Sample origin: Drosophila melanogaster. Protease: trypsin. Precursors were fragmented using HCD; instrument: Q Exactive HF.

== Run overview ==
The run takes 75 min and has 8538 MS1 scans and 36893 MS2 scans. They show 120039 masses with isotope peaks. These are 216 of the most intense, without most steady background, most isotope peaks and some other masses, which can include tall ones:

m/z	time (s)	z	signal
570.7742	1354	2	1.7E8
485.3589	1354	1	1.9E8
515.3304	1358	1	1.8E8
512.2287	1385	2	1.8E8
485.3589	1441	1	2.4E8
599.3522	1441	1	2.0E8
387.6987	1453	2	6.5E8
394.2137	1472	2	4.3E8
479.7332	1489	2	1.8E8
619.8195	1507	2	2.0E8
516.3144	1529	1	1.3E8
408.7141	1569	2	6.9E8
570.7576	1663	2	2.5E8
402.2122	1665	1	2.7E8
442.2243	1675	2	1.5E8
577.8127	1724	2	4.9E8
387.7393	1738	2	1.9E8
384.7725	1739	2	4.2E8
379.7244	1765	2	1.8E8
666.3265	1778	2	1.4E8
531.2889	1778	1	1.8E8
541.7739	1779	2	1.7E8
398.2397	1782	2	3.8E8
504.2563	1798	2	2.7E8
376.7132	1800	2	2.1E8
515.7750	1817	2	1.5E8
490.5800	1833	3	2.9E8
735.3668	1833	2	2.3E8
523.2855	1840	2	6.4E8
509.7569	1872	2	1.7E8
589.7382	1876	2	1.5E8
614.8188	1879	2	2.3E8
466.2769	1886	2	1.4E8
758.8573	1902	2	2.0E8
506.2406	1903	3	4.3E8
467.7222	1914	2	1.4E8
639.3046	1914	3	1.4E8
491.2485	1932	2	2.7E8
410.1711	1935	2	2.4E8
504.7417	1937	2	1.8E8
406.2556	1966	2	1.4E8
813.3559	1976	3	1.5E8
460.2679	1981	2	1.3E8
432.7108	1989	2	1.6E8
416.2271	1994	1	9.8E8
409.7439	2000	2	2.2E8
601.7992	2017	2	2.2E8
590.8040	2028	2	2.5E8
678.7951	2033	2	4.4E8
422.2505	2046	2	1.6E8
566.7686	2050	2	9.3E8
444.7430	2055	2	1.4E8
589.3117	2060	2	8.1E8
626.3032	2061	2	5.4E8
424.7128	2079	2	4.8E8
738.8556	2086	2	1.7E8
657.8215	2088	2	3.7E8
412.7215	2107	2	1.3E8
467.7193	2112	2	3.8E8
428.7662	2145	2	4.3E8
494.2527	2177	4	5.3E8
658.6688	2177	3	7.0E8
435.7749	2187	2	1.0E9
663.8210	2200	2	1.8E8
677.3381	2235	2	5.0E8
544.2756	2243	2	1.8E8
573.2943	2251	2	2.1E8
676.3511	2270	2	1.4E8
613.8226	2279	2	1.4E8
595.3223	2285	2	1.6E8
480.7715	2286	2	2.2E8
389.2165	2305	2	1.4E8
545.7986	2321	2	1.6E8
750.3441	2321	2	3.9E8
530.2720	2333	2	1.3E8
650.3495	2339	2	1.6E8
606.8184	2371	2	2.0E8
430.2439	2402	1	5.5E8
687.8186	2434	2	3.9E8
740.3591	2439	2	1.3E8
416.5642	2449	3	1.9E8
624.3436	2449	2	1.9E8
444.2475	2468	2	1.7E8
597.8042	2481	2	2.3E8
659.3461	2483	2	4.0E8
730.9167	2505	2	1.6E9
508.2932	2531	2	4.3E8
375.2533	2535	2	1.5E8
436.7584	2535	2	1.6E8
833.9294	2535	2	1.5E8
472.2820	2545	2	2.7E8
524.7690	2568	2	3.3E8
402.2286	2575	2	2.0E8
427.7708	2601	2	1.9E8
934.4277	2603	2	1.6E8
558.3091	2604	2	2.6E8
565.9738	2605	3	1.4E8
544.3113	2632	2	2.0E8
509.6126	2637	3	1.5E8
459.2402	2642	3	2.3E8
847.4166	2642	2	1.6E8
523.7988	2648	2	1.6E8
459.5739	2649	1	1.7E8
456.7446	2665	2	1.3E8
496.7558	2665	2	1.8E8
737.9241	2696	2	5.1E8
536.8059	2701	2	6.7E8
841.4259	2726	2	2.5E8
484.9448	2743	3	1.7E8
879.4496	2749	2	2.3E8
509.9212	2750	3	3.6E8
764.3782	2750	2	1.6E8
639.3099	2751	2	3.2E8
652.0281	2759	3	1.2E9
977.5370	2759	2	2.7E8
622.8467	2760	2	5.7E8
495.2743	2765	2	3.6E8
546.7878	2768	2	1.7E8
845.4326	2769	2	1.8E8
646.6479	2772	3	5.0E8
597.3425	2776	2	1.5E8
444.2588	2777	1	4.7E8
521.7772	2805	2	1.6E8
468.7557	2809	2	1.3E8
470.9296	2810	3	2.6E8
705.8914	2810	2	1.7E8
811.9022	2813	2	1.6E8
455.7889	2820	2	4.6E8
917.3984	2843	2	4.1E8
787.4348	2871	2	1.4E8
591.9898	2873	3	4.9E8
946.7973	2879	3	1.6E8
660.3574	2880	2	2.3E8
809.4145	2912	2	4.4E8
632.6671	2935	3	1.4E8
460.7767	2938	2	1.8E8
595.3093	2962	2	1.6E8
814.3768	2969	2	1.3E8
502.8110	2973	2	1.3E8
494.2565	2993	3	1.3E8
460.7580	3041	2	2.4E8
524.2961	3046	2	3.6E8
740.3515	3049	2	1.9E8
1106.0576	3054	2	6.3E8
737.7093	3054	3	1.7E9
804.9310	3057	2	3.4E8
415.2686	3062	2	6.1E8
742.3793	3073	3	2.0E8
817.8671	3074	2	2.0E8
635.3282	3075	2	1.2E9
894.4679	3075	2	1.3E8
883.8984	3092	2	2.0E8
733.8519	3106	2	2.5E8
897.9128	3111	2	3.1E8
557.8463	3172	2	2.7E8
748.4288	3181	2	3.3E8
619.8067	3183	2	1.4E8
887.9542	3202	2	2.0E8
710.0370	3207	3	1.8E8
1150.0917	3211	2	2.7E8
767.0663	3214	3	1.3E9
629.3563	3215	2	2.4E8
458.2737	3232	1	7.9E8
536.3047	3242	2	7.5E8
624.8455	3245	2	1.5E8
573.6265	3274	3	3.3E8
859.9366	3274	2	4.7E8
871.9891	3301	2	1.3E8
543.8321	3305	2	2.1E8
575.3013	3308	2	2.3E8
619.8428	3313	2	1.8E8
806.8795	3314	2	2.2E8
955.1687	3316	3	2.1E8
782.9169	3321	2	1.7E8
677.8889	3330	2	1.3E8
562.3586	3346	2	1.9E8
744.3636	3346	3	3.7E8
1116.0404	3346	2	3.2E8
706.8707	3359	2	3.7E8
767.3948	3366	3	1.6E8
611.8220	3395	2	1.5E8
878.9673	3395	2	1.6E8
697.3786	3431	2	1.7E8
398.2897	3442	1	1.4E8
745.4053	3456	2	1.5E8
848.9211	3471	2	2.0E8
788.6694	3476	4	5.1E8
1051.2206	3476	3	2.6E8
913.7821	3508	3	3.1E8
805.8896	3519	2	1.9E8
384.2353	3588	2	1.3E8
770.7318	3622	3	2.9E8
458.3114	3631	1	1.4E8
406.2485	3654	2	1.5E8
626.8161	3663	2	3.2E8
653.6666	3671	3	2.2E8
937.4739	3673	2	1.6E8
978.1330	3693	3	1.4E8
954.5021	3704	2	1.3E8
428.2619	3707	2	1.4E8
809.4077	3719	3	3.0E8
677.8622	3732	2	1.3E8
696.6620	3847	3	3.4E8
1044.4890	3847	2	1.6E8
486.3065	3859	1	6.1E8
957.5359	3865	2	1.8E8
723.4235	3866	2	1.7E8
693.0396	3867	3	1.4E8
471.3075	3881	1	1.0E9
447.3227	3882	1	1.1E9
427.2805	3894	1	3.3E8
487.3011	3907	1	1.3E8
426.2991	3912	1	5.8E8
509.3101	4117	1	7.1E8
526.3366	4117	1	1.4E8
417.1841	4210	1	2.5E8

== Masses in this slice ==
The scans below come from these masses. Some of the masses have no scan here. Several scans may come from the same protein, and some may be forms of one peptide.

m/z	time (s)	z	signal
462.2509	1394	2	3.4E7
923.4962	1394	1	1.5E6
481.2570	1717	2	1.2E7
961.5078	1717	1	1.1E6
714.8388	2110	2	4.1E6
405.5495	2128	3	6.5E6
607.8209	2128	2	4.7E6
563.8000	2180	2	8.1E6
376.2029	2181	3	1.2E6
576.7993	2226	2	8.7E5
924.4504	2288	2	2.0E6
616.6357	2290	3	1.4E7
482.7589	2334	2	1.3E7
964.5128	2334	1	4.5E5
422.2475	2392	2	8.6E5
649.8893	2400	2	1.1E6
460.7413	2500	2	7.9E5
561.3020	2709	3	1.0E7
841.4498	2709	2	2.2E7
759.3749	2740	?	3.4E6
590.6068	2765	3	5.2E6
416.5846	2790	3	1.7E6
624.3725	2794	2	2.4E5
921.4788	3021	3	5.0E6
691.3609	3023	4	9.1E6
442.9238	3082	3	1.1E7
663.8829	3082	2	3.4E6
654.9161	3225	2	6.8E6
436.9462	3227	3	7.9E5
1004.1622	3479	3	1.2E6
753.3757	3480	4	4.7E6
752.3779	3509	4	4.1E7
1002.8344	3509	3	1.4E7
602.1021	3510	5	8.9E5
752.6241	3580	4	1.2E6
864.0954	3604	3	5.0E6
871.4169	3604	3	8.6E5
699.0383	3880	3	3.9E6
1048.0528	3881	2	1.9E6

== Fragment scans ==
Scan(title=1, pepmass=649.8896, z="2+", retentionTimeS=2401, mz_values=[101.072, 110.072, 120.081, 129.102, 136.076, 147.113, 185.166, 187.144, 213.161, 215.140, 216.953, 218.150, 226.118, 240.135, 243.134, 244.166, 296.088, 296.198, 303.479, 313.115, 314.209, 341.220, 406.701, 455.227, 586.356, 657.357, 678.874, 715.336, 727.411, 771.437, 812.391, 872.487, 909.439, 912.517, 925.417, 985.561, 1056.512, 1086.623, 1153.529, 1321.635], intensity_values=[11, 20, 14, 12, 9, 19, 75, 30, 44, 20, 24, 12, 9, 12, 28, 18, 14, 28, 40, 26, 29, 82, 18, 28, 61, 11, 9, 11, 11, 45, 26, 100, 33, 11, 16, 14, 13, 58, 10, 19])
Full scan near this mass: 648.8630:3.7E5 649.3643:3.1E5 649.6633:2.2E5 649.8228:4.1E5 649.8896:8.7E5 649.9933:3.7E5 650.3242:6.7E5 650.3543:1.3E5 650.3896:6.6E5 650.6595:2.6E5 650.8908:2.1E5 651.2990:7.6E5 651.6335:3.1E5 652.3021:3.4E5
Assignments:
147.113  y1 +K
218.150  y2 +A
586.356  y6
771.437  y8 +GQ
872.487  y9 +T
985.561  y10 +I
1086.623  y11 +T
213.161  b2 +IV
314.209  b3 +T
129.102  y1-H2O
296.198  b3-H2O
185.166  a2
187.144  internal-TI-CO
215.140  internal-TI
226.118  internal-QP
101.072  Q immonium
What it could be:
- IVTITGQPSAIAK (prob. 99%)

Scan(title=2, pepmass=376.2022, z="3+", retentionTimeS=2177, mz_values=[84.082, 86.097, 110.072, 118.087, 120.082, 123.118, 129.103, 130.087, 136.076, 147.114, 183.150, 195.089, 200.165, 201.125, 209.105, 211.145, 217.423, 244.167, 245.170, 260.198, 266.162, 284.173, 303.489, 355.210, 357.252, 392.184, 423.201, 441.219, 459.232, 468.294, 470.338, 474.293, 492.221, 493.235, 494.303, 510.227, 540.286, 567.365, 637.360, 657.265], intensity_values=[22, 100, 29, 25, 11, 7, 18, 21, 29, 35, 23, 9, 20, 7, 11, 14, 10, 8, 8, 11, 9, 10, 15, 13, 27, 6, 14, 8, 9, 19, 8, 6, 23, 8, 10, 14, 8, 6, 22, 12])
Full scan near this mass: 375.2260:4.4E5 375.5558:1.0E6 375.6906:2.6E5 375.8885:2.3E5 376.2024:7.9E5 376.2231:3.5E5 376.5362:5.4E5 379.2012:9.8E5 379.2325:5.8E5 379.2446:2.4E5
Assignments:
147.114  y1 +K
260.198  y2 +I
357.252  y3 +P
470.338  y4 +L
195.089  b2 +HG
423.201  b4 +LD
510.227  b5 +S
657.265  b6 +M(ox)
129.103  y1-H2O
130.087  y1-NH3
492.221  b5-H2O
183.150  internal-LP-CO
211.145  internal-LP
84.082  K-NH3 immonium
86.097  L/I immonium
110.072  H immonium
What it could be:
- HGLDSM(ox)LPIK (prob. 99%)

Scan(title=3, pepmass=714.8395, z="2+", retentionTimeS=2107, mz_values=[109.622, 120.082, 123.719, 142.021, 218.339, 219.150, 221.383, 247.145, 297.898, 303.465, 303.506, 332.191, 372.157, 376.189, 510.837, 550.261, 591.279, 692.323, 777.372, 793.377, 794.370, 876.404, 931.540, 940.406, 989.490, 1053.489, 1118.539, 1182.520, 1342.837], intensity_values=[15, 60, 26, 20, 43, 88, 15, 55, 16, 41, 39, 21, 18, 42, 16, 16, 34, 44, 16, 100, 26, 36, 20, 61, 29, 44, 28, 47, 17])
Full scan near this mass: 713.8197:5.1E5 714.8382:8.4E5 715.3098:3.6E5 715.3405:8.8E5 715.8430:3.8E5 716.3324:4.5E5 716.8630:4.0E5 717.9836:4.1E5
Assignments:
332.191  y3 +NAK
591.279  y6 +GSD
692.323  y7 +T
793.377  y8 +T
940.406  y9 +M(ox)
1053.489  y10 +L
1182.520  y11 +E
247.145  b2 +FV
376.189  b3 +E
876.404  y9-CH4SO
989.490  y10-CH4SO
1118.539  y11-CH4SO
219.150  a2
120.082  F immonium
What it could be:
- FVELM(ox)TTGSDNAK (prob. 99%)

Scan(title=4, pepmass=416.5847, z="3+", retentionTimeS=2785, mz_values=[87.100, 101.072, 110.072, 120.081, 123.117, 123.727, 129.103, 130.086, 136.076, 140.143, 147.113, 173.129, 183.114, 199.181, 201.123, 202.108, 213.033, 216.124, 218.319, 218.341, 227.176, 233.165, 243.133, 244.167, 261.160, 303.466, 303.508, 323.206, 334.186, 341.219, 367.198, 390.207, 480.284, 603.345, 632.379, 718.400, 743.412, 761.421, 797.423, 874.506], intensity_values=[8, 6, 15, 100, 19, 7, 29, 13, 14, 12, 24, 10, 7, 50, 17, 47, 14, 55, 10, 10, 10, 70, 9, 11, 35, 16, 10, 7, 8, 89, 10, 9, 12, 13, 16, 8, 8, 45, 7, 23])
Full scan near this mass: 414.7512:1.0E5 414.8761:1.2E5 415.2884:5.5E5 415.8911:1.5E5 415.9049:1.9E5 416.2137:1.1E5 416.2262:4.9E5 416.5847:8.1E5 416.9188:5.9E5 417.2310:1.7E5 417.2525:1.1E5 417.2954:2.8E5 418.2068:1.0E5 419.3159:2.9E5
Assignments:
147.113  y1 +K
244.167  y2 +P
341.219  y3 +P
632.379  y5 +YK
761.421  y6 +E
874.506  y7 +L
227.176  b2 +II
129.103  y1-H2O
130.086  y1-NH3
323.206  y3-H2O
743.412  y6-H2O
199.181  a2
233.165  internal-IF-CO
243.133  internal-LE
261.160  internal-IF
120.081  F immonium
136.076  Y immonium
What it could be:
- IIFLEYKPPK (prob. 99%)

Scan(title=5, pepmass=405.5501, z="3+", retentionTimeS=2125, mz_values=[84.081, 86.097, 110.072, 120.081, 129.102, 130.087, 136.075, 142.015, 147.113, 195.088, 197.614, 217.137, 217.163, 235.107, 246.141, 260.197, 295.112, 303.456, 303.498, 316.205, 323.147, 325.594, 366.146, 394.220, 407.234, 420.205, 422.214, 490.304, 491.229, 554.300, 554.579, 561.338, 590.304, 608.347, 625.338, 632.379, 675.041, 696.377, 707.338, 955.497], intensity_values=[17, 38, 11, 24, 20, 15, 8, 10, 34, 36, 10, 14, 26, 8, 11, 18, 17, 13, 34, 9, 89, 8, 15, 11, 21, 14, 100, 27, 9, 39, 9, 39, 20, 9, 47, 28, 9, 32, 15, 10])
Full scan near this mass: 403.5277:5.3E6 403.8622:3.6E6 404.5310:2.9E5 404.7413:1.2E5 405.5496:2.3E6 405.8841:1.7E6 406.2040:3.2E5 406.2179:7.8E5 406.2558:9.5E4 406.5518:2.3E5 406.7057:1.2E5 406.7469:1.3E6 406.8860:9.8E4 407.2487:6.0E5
Assignments:
147.113  y1 +K
260.197  y2 +I
407.234  y3 +M(ox)
554.300  y4 +F
625.338  y5 +A
696.377  y6 +A
195.088  b2 +GH
323.147  b3 +Q
422.214  b4 +V
590.304  b6 +PA
129.102  y1-H2O
130.087  y1-NH3
490.304  y4-CH4SO
561.338  y5-CH4SO
632.379  y6-CH4SO
394.220  a4
295.112  internal-FM(ox)
366.146  internal-AFM(ox)
84.081  K-NH3 immonium
86.097  L/I immonium
110.072  H immonium
120.081  F immonium
What it could be:
- GHQVPAAFM(ox)IK (prob. 99%)

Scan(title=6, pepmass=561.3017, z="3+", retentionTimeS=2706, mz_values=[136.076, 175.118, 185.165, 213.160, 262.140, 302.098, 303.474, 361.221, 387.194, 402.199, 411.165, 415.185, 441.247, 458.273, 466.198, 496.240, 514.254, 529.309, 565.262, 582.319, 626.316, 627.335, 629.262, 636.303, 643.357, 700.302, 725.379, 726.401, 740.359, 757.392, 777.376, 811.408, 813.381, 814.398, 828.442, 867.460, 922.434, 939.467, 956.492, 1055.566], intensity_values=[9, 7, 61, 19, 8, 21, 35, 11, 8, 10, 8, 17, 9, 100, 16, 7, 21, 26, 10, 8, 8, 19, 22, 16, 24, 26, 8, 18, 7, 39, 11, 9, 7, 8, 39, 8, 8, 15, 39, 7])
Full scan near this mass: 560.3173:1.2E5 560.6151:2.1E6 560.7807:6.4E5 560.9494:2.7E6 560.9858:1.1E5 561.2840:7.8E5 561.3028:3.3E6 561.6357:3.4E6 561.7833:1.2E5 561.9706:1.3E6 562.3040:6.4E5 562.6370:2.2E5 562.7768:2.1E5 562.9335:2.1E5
Assignments:
175.118  y1 +R
361.221  y3 +SV
458.273  y4 +P
529.309  y5 +A
643.357  y6 +N
757.392  y7 +N
828.442  y8 +A
956.492  y9 +Q
1055.566  y10 +V
213.160  b2 +VI
514.254  b5 +GED
627.335  b6 +L
726.401  b7 +V
441.247  y4-NH3
626.316  y6-NH3
740.359  y7-NH3
811.408  y8-NH3
939.467  y9-NH3
496.240  b5-H2O
185.165  a2
302.098  internal-GED
415.185  internal-IGED
What it could be:
- VIGEDLVQANNAPSVR (prob. 99%)
Another precursor seems to contribute: VINEPTAAALAYGM(ox)DK/3 at m/z 560.61, with y2 262.140, y4 466.198, y5 629.262, y6 700.302, b7 725.379, y7 813.381, b9 867.460

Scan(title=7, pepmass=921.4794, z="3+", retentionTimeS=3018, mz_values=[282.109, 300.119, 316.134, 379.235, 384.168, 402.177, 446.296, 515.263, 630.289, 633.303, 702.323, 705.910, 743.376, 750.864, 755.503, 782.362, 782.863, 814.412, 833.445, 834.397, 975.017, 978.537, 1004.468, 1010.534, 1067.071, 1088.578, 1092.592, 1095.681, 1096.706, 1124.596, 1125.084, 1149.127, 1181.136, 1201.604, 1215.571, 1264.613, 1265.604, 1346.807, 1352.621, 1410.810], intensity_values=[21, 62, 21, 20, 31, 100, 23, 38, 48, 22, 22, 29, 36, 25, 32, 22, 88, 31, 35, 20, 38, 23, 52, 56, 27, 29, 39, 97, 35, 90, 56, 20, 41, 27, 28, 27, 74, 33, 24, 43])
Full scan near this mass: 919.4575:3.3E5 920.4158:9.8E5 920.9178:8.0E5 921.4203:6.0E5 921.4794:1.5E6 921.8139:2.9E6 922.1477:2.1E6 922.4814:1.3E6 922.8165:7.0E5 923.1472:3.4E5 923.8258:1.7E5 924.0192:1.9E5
Assignments:
446.296  y4
755.503  y7 +PLV
1095.681  y11
1410.810  y14 +PAM(ox)
705.910  y14²⁺
975.017  y20²⁺
1010.534  y21²⁺ +A
1067.071  y22²⁺ +I
1124.596  y23²⁺ +D
1181.136  y24²⁺ +I
833.445  y25³⁺ +H
402.177  b3 +YTH
515.263  b4 +I
630.289  b5 +D
743.376  b6 +I
814.412  b7 +A
1215.571  b12
1352.621  b13 +H
1004.468  b20²⁺
1346.807  y14-CH4SO
978.537  y21-CH4SO²⁺
1092.592  y23-CH4SO²⁺
1149.127  y24-CH4SO²⁺
384.168  b3-H2O
316.134  internal-PAM(ox)
What it could be:
- YTHIDIAGSAGEHPAM(ox)PTAAPLVSLVK (prob. 90%)

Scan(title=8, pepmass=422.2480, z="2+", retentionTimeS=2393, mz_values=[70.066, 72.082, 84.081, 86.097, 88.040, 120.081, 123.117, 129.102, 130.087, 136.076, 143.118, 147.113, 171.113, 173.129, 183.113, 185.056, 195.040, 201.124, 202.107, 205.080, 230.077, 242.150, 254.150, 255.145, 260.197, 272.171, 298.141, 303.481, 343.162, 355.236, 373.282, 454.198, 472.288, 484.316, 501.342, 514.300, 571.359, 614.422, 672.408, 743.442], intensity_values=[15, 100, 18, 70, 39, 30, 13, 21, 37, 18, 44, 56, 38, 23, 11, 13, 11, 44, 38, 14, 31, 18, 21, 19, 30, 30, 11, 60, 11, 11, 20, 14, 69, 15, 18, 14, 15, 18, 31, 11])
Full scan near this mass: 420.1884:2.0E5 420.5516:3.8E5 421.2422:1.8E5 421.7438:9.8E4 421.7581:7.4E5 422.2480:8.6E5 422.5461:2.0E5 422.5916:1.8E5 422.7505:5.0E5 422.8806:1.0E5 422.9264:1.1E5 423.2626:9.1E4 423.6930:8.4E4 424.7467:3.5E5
Assignments:
147.113  y1 +K
260.197  y2 +L
373.282  y3 +I
501.342  y4 +Q
614.422  y5 +L
230.077  b2 +DN
343.162  b3 +L
129.102  y1-H2O
130.087  y1-NH3
484.316  y4-NH3
454.198  b4-NH3
88.040  a1
355.236  internal-LQI
84.081  K-NH3 immonium
86.097  L/I immonium
What it could be:
- DNLQILK (prob. 90%)

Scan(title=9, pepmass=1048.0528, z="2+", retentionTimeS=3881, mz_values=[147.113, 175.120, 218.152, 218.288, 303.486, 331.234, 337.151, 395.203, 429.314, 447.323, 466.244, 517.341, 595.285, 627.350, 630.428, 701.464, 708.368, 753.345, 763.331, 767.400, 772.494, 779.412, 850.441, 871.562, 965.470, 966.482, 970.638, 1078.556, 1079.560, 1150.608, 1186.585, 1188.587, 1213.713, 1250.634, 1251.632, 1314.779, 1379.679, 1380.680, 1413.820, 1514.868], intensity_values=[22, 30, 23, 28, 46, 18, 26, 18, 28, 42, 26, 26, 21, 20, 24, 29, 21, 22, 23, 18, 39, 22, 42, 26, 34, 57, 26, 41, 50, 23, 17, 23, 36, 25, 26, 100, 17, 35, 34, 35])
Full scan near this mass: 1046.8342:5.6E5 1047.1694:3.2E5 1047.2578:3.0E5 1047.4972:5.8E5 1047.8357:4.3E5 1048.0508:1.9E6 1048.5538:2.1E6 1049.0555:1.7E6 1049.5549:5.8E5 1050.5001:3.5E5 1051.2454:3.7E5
Assignments:
147.113  y1 +K
218.152  y2 +A
331.234  y3 +L
517.341  y5 +SV
630.428  y6 +L
701.464  y7 +A
772.494  y8 +A
871.562  y9 +V
970.638  y10 +V
1213.713  y12 +NE
1314.779  y13 +T
1413.820  y14 +V
1514.868  y15 +T
763.331  b8-H2O
What it could be:
- GSGYSETVTNEVVAALSVLAK (prob. 99%)

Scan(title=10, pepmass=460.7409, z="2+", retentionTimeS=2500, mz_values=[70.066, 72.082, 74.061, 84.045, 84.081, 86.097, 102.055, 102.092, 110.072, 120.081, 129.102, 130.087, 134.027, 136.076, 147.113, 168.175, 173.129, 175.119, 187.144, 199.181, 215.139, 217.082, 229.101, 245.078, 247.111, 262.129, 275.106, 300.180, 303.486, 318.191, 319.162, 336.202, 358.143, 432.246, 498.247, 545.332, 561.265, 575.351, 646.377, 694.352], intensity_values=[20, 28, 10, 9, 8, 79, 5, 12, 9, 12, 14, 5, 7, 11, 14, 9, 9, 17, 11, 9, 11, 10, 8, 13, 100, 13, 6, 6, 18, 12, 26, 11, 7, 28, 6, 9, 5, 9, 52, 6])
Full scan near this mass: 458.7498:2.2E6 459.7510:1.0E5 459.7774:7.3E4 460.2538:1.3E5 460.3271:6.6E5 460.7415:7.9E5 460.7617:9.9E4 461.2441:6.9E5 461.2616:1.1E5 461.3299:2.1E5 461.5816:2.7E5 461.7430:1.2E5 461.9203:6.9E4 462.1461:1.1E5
Assignments:
147.113  y1 +K
319.162  y3 +GD
432.246  y4 +I
545.332  y5 +I
646.377  y6 +T
275.106  b2 +C[+58.0055]I
129.102  y1-H2O
130.087  y1-NH3
358.143  b3-H2O
134.027  a1
247.111  a2
187.144  internal-IT-CO
215.139  internal-IT
74.061  T immonium
84.081  K-NH3 immonium
86.097  L/I immonium
What it could be:
- C[+58.0055]ITIIGDK (prob. 90%)

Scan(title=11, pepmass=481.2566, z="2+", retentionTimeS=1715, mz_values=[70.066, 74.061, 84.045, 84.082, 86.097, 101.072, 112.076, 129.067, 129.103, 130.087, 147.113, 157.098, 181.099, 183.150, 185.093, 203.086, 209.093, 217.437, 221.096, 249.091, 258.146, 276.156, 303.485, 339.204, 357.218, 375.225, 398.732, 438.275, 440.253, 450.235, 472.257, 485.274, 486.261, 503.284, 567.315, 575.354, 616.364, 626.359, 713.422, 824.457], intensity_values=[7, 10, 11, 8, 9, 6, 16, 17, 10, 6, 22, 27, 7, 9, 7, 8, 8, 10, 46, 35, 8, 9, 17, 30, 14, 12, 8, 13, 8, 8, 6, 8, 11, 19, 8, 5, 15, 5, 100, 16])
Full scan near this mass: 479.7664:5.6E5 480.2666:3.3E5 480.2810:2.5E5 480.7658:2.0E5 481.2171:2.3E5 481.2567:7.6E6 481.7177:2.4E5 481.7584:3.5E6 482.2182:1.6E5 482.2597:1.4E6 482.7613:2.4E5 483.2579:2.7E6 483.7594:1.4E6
Assignments:
147.113  y1 +K
276.156  y2 +E
375.225  y3 +V
503.284  y4 +Q
616.364  y5 +I
713.422  y6 +P
357.218  y6²⁺
249.091  b2 +M(ox)T
129.103  y1-H2O
130.087  y1-NH3
258.146  y2-H2O
485.274  y4-H2O
486.261  y4-NH3
398.732  y7-H2O²⁺
185.093  b2-CH4SO
221.096  a2
339.204  internal-PIQ
438.275  internal-PIQV
440.253  internal-TPIQ
567.315  internal-PIQVE
70.066  P immonium
74.061  T immonium
84.045  E-H2O immonium
84.082  K-NH3 immonium
86.097  L/I immonium
101.072  Q immonium
What it could be:
- M(ox)TPIQVEK (prob. 99%)

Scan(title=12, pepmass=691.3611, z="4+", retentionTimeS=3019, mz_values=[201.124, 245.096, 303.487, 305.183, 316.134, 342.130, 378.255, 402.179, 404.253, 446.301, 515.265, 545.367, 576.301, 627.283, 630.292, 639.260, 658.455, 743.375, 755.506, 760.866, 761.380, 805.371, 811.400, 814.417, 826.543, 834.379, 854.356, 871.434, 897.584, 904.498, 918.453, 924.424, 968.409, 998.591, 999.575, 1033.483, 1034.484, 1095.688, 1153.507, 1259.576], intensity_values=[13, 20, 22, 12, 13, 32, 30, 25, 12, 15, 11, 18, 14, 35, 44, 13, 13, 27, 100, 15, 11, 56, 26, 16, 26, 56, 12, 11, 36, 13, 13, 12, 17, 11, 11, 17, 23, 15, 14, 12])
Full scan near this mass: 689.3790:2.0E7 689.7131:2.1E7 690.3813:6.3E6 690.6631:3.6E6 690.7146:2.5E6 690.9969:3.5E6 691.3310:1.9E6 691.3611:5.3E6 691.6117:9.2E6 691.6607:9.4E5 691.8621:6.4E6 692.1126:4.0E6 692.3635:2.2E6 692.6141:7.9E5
The same neutral mass as scan 7, at another charge and at about the same time. Shared peaks include scan 7's b3, b4, b5, b6, b7, y4, y7 and y11.
Assignments:
446.301  y4
545.367  y5 +V
658.455  y6 +L
755.506  y7 +P
378.255  y7²⁺
826.543  y8 +A
897.584  y9 +A
1095.688  y11 +PT
402.179  b3 +YTH
515.265  b4 +I
630.292  b5 +D
743.375  b6 +I
814.417  b7 +A
871.434  b8 +G
760.866  b15²⁺
834.379  b16²⁺ +M(ox)
924.424  b18-H2O²⁺
201.124  internal-SL
245.096  internal-M(ox)P
316.134  internal-PAM(ox)
What it could be:
- YTHIDIAGSAGEHPAM(ox)PTAAPLVSLVK (prob. 99%)
Another precursor seems to contribute: ALPM(ox)PDGLPEDIDNGDVSAK/3 at m/z 690.66, with y3 305.183, y4 404.253, y6 576.301, y8 805.371, b8 811.400, y9 918.453, y10 1033.483, y12 1259.576

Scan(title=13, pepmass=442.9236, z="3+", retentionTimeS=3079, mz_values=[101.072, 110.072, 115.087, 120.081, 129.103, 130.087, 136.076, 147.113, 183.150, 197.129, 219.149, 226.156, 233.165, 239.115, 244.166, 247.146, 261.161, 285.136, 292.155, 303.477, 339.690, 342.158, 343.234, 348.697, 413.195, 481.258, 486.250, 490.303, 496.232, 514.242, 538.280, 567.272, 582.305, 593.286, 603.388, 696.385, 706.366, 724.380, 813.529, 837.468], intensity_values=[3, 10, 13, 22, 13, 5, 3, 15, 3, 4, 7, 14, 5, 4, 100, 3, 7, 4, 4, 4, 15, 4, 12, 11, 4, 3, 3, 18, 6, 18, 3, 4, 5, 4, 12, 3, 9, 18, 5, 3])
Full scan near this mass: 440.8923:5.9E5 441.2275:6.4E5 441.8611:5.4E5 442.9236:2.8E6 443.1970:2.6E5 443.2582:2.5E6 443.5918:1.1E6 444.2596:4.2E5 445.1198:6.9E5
Assignments:
147.113  y1 +K
244.166  y2 +P
343.234  y3 +V
490.303  y4 +F
603.388  y5 +L
813.529  y7 +PL
413.195  b4
514.242  b5 +T
724.380  b7 +PL
837.468  b8 +L
129.103  y1-H2O
130.087  y1-NH3
226.156  y2-H2O
496.232  b5-H2O
593.286  b6-H2O
706.366  b7-H2O
101.072  a2
486.250  a5
696.385  a7
197.129  internal-VP
219.149  internal-FV-CO
233.165  internal-LF-CO
239.115  internal-HT
247.146  internal-FV
261.161  internal-LF
285.136  internal-FH
342.158  internal-GFH
110.072  H immonium
120.081  F immonium
What it could be:
- AGFHTPLLFVPK (prob. 99%)

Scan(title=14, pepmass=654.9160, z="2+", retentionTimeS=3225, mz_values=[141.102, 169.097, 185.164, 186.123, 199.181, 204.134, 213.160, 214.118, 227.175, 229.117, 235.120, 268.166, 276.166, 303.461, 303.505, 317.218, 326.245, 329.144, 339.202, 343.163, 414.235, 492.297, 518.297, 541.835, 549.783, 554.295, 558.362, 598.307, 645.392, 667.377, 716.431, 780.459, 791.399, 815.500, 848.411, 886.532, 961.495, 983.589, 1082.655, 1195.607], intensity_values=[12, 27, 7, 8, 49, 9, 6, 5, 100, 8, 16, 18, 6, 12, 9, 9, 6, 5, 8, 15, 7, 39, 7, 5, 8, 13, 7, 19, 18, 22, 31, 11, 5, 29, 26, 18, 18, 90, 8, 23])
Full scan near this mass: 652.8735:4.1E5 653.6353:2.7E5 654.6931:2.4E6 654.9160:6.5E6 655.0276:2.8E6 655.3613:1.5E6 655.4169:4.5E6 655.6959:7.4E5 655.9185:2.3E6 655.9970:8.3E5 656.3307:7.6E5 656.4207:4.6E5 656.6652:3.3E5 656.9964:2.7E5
Assignments:
204.134  y2 +GK
317.218  y3 +I
558.362  y6 +GAI
645.392  y7 +S
716.431  y8 +A
815.500  y9 +V
886.532  y10 +A
983.589  y11 +P
492.297  y11²⁺
1082.655  y12 +V
541.835  y12²⁺
227.175  b2 +IL
326.245  b3 +V
186.123  y2-H2O
199.181  a2
141.102  internal-PA-CO
169.097  internal-PA
185.164  internal-LV-CO
213.160  internal-LV
268.166  internal-VPA
339.202  internal-PAVA
What it could be:
- ILVPAVASGAIIGK (prob. 99%)
Another precursor seems to contribute: LDNVVILPHIGSADIETR/3 at m/z 654.70, with b2 229.117, y2 276.166, b3 343.163, y4 518.297, y8 848.411, y9 961.495, y11 1195.607

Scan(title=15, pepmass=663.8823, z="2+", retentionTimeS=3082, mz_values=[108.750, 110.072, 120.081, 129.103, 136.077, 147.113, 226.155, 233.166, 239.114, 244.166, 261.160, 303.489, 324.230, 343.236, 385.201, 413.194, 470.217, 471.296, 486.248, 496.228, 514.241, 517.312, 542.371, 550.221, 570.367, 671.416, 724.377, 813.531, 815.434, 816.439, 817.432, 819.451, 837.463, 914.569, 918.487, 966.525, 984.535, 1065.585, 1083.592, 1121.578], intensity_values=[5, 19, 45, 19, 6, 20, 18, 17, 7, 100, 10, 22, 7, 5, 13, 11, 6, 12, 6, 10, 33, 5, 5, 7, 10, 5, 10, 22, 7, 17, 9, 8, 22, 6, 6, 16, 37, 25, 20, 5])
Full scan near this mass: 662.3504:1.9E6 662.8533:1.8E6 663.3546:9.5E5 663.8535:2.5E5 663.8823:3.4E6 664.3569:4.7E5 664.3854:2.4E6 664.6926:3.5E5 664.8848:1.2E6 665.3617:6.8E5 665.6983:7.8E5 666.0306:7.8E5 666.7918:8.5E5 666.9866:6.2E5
The same neutral mass as scan 13, in a different charge state and at about the same time. Shared peaks include that scan's b4, b5, b7, b8, y1, y2, y3 and y7.
Assignments:
147.113  y1 +K
244.166  y2 +P
343.236  y3 +V
813.531  y7
914.569  y8 +T
413.194  b4
514.241  b5 +T
724.377  b7 +PL
837.463  b8 +L
984.535  b9 +F
1083.592  b10 +V
129.103  y1-H2O
226.155  y2-H2O
517.312  y9-H2O²⁺
496.228  b5-H2O
819.451  b8-H2O
966.525  b9-H2O
1065.585  b10-H2O
385.201  a4
486.248  a5
233.166  internal-LF-CO
239.114  internal-HT
261.160  internal-LF
324.230  internal-PLL
471.296  internal-PLLF
570.367  internal-PLLFV
110.072  H immonium
120.081  F immonium
What it could be:
- AGFHTPLLFVPK (prob. 99%)

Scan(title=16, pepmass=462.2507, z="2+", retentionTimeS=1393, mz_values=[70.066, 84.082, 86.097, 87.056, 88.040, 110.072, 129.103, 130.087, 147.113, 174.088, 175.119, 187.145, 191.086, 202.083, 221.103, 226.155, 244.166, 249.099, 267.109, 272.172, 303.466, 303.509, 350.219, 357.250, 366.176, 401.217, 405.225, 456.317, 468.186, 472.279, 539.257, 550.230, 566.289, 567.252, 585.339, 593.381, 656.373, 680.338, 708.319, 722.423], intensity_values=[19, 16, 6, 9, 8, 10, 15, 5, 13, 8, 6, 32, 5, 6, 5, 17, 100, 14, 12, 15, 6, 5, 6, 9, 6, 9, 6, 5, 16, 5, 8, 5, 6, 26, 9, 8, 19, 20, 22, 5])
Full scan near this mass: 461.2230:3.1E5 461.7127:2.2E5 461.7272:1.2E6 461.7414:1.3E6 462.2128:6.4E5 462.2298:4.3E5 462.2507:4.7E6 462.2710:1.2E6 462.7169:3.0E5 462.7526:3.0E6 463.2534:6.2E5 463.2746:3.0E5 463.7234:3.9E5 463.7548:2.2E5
Assignments:
147.113  y1 +K
244.166  y2 +P
357.250  y3 +I
456.317  y4 +V
593.381  y5 +H
722.423  y6 +E
405.225  y7²⁺ +S
202.083  b2 +NS
468.186  b4 +EH
567.252  b5 +V
680.338  b6 +I
129.103  y1-H2O
130.087  y1-NH3
226.155  y2-H2O
550.230  b5-NH3
87.056  a1
174.088  a2
539.257  a5
249.099  internal-EH-H2O
267.109  internal-EH
350.219  internal-HVI
366.176  internal-EHV
70.066  P immonium
84.082  K-NH3 immonium
86.097  L/I immonium
110.072  H immonium
What it could be:
- NSEHVIPK (prob. 99%)

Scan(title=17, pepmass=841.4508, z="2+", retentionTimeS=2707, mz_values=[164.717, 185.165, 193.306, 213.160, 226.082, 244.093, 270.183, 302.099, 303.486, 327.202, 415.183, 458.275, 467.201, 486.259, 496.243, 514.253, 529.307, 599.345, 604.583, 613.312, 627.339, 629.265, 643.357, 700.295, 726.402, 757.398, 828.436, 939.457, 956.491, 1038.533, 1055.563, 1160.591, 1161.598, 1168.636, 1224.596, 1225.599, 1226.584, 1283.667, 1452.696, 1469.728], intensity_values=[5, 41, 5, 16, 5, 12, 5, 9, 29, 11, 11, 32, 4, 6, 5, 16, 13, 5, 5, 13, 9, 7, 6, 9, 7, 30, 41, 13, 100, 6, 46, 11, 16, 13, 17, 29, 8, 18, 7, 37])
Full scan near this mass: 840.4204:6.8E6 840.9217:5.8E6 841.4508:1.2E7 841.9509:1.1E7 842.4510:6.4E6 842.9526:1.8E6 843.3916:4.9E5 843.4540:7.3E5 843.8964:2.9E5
The same neutral mass as scan 6, at another charge and at about the same time. Recurring here: scan 6's b7, y4, y5, y6, y7, y8, y9 and y10.
Assignments:
458.275  y4
529.307  y5 +A
643.357  y6 +N
757.398  y7 +N
828.436  y8 +A
956.491  y9 +Q
1055.563  y10 +V
1168.636  y11 +L
1283.667  y12 +D
1469.728  y14 +GE
213.160  b2 +VI
270.183  b3 +G
514.253  b5 +ED
627.339  b6 +L
726.402  b7 +V
939.457  y9-NH3
1038.533  y10-NH3
1452.696  y14-NH3
496.243  b5-H2O
185.165  a2
486.259  a5
599.345  a6
302.099  internal-GED
415.183  internal-IGED
What it could be:
- VIGEDLVQANNAPSVR (prob. 99%)
Another precursor seems to contribute: VINEPTAAALAYGM(ox)DK/2 at m/z 840.42, with b3 327.202, y5 629.265, y6 700.295, y12 1224.596

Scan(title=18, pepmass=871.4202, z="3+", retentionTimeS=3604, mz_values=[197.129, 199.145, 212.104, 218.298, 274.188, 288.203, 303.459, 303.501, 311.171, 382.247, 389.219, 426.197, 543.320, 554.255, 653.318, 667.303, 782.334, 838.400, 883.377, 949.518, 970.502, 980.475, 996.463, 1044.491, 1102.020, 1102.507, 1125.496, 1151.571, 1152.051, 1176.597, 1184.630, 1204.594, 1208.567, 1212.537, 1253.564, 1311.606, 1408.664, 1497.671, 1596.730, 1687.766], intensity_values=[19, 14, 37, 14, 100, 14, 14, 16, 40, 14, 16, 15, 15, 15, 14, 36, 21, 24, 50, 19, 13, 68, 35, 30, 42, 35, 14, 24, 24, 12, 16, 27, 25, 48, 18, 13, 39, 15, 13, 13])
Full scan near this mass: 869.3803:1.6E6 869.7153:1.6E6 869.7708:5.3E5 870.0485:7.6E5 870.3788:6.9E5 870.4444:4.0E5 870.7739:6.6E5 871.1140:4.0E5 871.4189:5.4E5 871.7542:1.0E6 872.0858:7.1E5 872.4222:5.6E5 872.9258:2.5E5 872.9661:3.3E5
Assignments: nothing assigned
What it could be: no confident match

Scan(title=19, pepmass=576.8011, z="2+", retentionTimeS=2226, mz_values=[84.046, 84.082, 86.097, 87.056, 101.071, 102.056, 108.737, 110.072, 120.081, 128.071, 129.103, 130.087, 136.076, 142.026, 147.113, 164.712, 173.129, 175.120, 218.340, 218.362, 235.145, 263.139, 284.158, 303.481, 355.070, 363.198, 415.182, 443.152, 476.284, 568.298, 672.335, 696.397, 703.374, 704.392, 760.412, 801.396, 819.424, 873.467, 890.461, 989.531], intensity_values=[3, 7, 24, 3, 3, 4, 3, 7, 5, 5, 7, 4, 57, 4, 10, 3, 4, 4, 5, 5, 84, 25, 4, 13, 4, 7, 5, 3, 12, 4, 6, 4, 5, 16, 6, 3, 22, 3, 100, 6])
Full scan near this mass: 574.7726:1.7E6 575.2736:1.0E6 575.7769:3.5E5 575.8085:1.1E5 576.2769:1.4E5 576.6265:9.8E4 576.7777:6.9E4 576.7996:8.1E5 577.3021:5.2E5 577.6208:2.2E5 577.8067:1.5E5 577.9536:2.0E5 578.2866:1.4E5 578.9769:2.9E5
Assignments:
175.120  y1 +R
363.198  y3 +TS
476.284  y4 +I
704.392  y6 +EV
819.424  y7 +D
890.461  y8 +A
989.531  y9 +V
263.139  b2 +YV
235.145  a2
415.182  internal-VADE
84.046  E-H2O immonium
86.097  L/I immonium
102.056  E immonium
136.076  Y immonium
What it could be:
- YVADEVITSR (prob. 99%)

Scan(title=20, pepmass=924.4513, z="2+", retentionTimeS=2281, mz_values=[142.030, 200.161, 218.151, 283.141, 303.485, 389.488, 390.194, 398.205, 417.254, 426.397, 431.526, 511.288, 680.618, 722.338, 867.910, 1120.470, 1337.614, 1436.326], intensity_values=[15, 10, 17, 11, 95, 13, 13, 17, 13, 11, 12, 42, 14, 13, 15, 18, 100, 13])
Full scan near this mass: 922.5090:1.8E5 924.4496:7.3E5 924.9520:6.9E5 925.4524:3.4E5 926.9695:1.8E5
Assignments:
218.151  y2 +AK
390.194  y4 +GD
722.338  y7 +AFN
1337.614  y12
867.910  y16²⁺
511.288  b5
398.205  internal-PDGK
What it could be:
- IPDGKPENQFAFNGDAK (prob. 90%)

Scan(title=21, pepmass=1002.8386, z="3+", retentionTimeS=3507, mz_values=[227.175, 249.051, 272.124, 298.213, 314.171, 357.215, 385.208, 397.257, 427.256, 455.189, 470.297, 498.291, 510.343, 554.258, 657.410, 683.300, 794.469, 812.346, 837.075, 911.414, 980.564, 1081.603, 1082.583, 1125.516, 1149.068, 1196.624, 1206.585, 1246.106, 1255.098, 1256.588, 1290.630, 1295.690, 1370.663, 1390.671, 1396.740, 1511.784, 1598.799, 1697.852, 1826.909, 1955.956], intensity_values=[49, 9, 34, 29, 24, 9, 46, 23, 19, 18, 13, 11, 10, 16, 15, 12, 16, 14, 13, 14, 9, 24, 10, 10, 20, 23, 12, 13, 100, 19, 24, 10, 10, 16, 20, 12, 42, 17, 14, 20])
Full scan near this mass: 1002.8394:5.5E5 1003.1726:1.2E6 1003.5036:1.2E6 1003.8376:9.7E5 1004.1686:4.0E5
Assignments:
397.257  y3 +HLK
510.343  y4 +I
657.410  y5 +F
794.469  y6 +H
1081.603  y8 +TW
1196.624  y9 +D
1295.690  y10 +V
1396.740  y11 +T
1511.784  y12 +D
1598.799  y13 +S
1697.852  y14 +V
1826.909  y15 +E
1955.956  y16 +E
1149.068  y20²⁺
1206.585  y21²⁺ +D
1255.098  y22²⁺ +P
1290.630  y23²⁺ +A
1390.671  y25²⁺ +AE
227.175  b2 +IL
298.213  b3 +A
427.256  b4 +E
498.291  b5 +A
1246.106  y22-H2O²⁺
470.297  a5
272.124  internal-AEA
314.171  internal-LAE
385.208  internal-LAEA
455.189  internal-PDGGQ
554.258  internal-PDGGQV
What it could be:
- ILAEAPDGGQVEEVSDTVDTWHFIHLK (prob. 99%)

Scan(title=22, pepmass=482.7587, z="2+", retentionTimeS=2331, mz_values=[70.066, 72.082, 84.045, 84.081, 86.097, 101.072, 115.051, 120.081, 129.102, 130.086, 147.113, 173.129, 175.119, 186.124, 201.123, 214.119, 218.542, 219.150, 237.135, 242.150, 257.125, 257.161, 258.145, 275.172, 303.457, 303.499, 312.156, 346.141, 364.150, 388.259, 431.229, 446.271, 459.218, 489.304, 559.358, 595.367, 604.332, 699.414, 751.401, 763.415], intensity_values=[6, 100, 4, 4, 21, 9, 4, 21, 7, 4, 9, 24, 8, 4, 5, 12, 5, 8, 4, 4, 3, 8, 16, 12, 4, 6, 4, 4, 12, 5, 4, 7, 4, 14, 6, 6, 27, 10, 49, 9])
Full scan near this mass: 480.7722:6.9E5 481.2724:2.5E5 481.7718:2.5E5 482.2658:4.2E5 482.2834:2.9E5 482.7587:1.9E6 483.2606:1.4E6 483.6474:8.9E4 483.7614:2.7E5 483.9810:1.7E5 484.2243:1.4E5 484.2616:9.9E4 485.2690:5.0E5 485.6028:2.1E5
Assignments:
147.113  y1 +K
275.172  y2 +Q
388.259  y3 +I
489.304  y4 +T
604.332  y5 +D
751.401  y6 +F
115.051  b2 +GG
214.119  b3 +V
129.102  y1-H2O
130.086  y1-NH3
257.161  y2-H2O
258.145  y2-NH3
186.124  a3
242.150  internal-IQ
346.141  internal-FDT-H2O
364.150  internal-FDT
72.082  V immonium
84.045  Q-NH3 immonium
84.081  K-NH3 immonium
86.097  L/I immonium
101.072  Q immonium
120.081  F immonium
What it could be:
- GGVFDTIQK (prob. 99%)

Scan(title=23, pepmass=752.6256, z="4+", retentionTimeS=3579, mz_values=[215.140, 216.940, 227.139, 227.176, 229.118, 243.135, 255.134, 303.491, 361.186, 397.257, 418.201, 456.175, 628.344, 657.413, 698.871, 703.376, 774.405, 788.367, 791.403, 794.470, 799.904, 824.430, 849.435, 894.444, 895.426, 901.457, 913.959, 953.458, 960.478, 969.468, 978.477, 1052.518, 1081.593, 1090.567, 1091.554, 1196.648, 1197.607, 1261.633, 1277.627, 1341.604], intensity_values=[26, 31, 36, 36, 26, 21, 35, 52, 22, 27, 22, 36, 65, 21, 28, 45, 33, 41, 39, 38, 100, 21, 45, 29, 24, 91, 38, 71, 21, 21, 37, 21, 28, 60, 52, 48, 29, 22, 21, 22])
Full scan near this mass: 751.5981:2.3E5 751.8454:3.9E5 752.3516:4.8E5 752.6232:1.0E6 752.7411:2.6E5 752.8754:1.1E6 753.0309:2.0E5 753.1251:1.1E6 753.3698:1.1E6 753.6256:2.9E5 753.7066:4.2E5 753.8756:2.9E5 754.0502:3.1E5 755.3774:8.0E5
Compared with scan 21, this peptide measures about 0.98 Da heavier. Shared peaks include scan 21's b2, y3, y5, y6 and y8.
Assignments:
397.257  y3 +HLK
657.413  y5 +FI
794.470  y6 +H
1081.593  y8 +TW
698.871  y11²⁺ +TVD
799.904  y13²⁺ +SD
849.435  y14²⁺ +V
913.959  y15²⁺ +E
978.477  y16²⁺ +E
227.176  b2 +IL
953.458  b10
1052.518  b11 +V
969.468  y16-H2O²⁺
456.175  internal-PDGGQ(deam)
What it could be:
- ILAEAPDGGQ(deam)VEEVSDTVDTWHFIHLK (prob. 60%)
- ILAEAPDGGQVEEVSDTVDTWHFIHLK isolated at M+1 (prob. 25%)
- something unlisted (prob. 15%)
The 1 Da shift has two readings: isotope or deamidation.

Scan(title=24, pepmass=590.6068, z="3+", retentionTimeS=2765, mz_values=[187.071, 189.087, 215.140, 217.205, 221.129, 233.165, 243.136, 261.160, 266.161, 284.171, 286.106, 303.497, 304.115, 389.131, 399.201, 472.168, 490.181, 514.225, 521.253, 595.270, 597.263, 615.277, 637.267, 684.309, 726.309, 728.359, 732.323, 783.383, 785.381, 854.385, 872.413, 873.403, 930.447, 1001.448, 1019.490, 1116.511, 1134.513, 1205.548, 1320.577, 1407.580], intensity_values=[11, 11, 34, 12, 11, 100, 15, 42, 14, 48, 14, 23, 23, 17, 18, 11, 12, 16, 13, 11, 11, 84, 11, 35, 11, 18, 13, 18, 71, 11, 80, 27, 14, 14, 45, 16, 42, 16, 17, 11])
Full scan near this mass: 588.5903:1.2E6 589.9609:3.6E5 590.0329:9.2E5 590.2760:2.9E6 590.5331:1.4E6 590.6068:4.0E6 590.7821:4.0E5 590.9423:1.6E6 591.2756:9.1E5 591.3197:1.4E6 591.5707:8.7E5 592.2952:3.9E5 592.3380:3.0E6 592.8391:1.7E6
Assignments: nothing assigned
What it could be: unknown

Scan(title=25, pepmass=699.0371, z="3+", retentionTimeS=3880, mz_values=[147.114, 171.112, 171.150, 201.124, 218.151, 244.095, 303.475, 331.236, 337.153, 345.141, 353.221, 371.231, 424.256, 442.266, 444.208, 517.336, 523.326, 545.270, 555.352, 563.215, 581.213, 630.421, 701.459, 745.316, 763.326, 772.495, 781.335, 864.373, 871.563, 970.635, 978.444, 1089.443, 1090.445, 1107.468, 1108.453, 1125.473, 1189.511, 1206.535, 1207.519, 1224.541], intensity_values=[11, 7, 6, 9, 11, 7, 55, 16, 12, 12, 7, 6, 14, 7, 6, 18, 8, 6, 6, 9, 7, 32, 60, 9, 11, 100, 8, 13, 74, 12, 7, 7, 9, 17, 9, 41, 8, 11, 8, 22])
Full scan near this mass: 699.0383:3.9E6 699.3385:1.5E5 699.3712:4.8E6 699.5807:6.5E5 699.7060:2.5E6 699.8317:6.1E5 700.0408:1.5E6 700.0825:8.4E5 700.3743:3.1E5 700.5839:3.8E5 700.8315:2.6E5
Same neutral mass as scan 9, in a different charge state and at about the same time. Recurring here: scan 9's y2, y3, y5, y6, y7, y8, y9 and y10.
Assignments:
147.114  y1 +K
218.151  y2 +A
331.236  y3 +L
517.336  y5 +SV
630.421  y6 +L
701.459  y7 +A
772.495  y8 +A
871.563  y9 +V
970.635  y10 +V
781.335  b8
1125.473  b11 +TNE
1224.541  b12 +V
201.124  y2-NH3
563.215  b6-H2O
763.326  b8-H2O
864.373  b9-H2O
1107.468  b11-H2O
1108.453  b11-NH3
1206.535  b12-H2O
1207.519  b12-NH3
171.112  internal-VA
244.095  internal-NE
345.141  internal-TNE
371.231  internal-ALSV
444.208  internal-VTNE
What it could be:
- GSGYSETVTNEVVAALSVLAK (prob. 99%)

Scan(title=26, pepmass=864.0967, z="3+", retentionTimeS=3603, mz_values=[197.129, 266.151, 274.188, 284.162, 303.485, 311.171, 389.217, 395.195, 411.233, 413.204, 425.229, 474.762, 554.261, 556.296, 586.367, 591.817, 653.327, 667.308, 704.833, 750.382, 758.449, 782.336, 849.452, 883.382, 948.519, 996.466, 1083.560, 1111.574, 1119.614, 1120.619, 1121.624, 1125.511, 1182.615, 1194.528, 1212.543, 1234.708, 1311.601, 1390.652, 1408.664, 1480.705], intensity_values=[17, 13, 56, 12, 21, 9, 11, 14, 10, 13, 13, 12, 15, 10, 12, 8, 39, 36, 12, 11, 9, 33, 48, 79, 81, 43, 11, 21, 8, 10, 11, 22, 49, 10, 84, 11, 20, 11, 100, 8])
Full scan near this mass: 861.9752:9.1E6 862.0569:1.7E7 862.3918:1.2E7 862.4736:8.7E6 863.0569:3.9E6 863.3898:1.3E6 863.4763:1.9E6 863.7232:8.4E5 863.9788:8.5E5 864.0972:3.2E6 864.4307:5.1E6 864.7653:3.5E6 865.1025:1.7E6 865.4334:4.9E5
Assignments:
274.188  y2 +VR
389.217  y3 +D
667.308  y5 +YD
782.336  y6 +D
883.382  y7 +T
996.466  y8 +L
1125.511  y9 +E
1212.543  y10 +S
1311.601  y11 +V
1408.664  y12 +P
704.833  y12²⁺
197.129  b2 +VP
311.171  b3 +N
653.327  b6 +VDQ
750.382  b7 +P
849.452  b8 +V
948.519  b9 +V
1111.574  b10 +Y
1182.615  b11 +A
1194.528  y10-H2O
1390.652  y12-H2O
266.151  internal-PVS-H2O
284.162  internal-PVS
413.204  internal-PVSE
554.261  internal-PNVDQ
What it could be:
- VPNVDQPVVYAPVSELTDYDDVR (prob. 95%)
- PVNVDQPVVYAPVSELTDYDDVR (prob. 5%)
The order of two neighbouring residues is in doubt.

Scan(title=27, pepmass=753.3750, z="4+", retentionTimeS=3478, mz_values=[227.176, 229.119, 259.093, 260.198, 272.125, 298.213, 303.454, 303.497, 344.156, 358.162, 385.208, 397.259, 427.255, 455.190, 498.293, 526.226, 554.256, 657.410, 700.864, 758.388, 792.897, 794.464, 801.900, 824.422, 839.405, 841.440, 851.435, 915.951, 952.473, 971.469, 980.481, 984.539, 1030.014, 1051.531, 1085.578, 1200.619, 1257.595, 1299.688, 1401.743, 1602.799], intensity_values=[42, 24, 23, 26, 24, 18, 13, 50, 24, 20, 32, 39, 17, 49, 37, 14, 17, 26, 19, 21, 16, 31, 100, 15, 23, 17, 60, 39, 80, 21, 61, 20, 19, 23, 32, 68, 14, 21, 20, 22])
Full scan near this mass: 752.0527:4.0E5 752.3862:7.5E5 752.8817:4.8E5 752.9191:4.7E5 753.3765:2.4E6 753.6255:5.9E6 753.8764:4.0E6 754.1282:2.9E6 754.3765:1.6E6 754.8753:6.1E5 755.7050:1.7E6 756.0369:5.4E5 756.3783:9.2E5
Against scan 21, the neutral mass is about 3.98 Da heavier. Shared peaks include scan 21's b2, b3, b4, b5, y3, y5 and y6. Shifted by that mass: scan 21's y8 to 1085.578, y9 to 1200.619, y10 to 1299.688, y13 to 1602.799.
Assignments:
260.198  y2 +LK
397.259  y3 +H
657.410  y5 +FI
794.464  y6 +H
984.539  y7 +W(kyn)
1085.578  y8 +T
1200.619  y9 +D
1299.688  y10 +V
700.864  y11²⁺ +T
758.388  y12²⁺ +D
1602.799  y13 +S
801.900  y13²⁺
851.435  y14²⁺ +V
915.951  y15²⁺ +E
980.481  y16²⁺ +E
1030.014  y17²⁺ +V
227.176  b2 +IL
298.213  b3 +A
427.255  b4 +E
498.293  b5 +A
824.422  b9
952.473  b10 +Q
1051.531  b11 +V
792.897  y13-H2O²⁺
971.469  y16-H2O²⁺
229.119  internal-VE
259.093  internal-EE
272.125  internal-AEA
358.162  internal-VEE
385.208  internal-LAEA
455.190  internal-PDGGQ
554.256  internal-PDGGQV
What it could be:
- ILAEAPDGGQVEEVSDTVDTW(kyn)HFIHLK (prob. 90%)

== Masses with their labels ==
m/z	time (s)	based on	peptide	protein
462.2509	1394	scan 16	NSEHVIPK	Nurf-38
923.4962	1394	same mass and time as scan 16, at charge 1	NSEHVIPK	Nurf-38
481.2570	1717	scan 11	M(ox)TPIQVEK	Dip-B
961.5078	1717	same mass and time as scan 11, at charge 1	M(ox)TPIQVEK	Dip-B
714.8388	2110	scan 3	FVELM(ox)TTGSDNAK	Tsp42Ee
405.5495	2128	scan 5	GHQVPAAFM(ox)IK	Dip-B
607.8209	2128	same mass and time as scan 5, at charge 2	GHQVPAAFM(ox)IK	Dip-B
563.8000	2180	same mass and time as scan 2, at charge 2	HGLDSM(ox)LPIK	Dip-B
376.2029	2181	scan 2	HGLDSM(ox)LPIK	Dip-B
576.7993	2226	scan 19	YVADEVITSR	Dip-B
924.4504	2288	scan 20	IPDGKPENQFAFNGDAK	Nurf-38
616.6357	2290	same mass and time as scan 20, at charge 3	IPDGKPENQFAFNGDAK	Nurf-38
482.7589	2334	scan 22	GGVFDTIQK	Tsp42Ee
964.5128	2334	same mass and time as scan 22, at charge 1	GGVFDTIQK	Tsp42Ee
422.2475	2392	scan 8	DNLQILK	Naa15-16
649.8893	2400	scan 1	IVTITGQPSAIAK	ps
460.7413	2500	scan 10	C[+58.0055]ITIIGDK	ps
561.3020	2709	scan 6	VIGEDLVQANNAPSVR	Dip-B
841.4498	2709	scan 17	VIGEDLVQANNAPSVR	Dip-B
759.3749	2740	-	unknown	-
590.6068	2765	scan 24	unknown	-
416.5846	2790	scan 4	IIFLEYKPPK	Dip-B
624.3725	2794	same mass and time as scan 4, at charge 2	IIFLEYKPPK	Dip-B
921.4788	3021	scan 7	YTHIDIAGSAGEHPAM(ox)PTAAPLVSLVK	Dip-B
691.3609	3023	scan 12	YTHIDIAGSAGEHPAM(ox)PTAAPLVSLVK	Dip-B
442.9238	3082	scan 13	AGFHTPLLFVPK	Dip-B
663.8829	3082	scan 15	AGFHTPLLFVPK	Dip-B
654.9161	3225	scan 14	ILVPAVASGAIIGK	ps
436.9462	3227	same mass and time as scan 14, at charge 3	ILVPAVASGAIIGK	ps
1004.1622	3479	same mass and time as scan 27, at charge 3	ILAEAPDGGQVEEVSDTVDTW(kyn)HFIHLK	Nurf-38
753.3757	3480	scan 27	ILAEAPDGGQVEEVSDTVDTW(kyn)HFIHLK	Nurf-38
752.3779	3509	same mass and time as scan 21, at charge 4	ILAEAPDGGQVEEVSDTVDTWHFIHLK	Nurf-38
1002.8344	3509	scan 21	ILAEAPDGGQVEEVSDTVDTWHFIHLK	Nurf-38
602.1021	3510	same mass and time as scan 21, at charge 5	ILAEAPDGGQVEEVSDTVDTWHFIHLK	Nurf-38
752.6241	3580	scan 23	ILAEAPDGGQ(deam)VEEVSDTVDTWHFIHLK (uncertain)	Nurf-38
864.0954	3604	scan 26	VPNVDQPVVYAPVSELTDYDDVR	Dip-B
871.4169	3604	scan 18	unknown	-
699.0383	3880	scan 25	GSGYSETVTNEVVAALSVLAK	ps
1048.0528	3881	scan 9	GSGYSETVTNEVVAALSVLAK	ps

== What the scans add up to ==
- Scans 1, 9, 10, 14 and 25: 4 peptides of RNA-binding protein Pasilla (ps, A0A0B4KGY6). These scans cover residues 278-291, 415-422, 536-556 and 741-753 of its 780 residues.
- Scans 2, 4, 5, 6, 7, 11, 12, 13, 15, 17, 19 and 26: 9 peptides of Dipeptidase B, isoform A (Dip-B, Q9VFQ9). These scans cover residues 60-82, 98-109, 185-192, 236-245, 319-328, 431-446, 450-460 and 467-503 of its 508 residues.
- Scans 3 and 22: 2 peptides of Tetraspanin (Tsp42Ee, Q8SY17). These scans cover residues 132-140 and 183-195 of its 228 residues.
- Scans 16, 20, 21, 23 and 27: 3 peptides of Inorganic pyrophosphatase (Nurf-38, O77460). These scans cover residues 245-261, 299-306 and 312-338 of its 338 residues.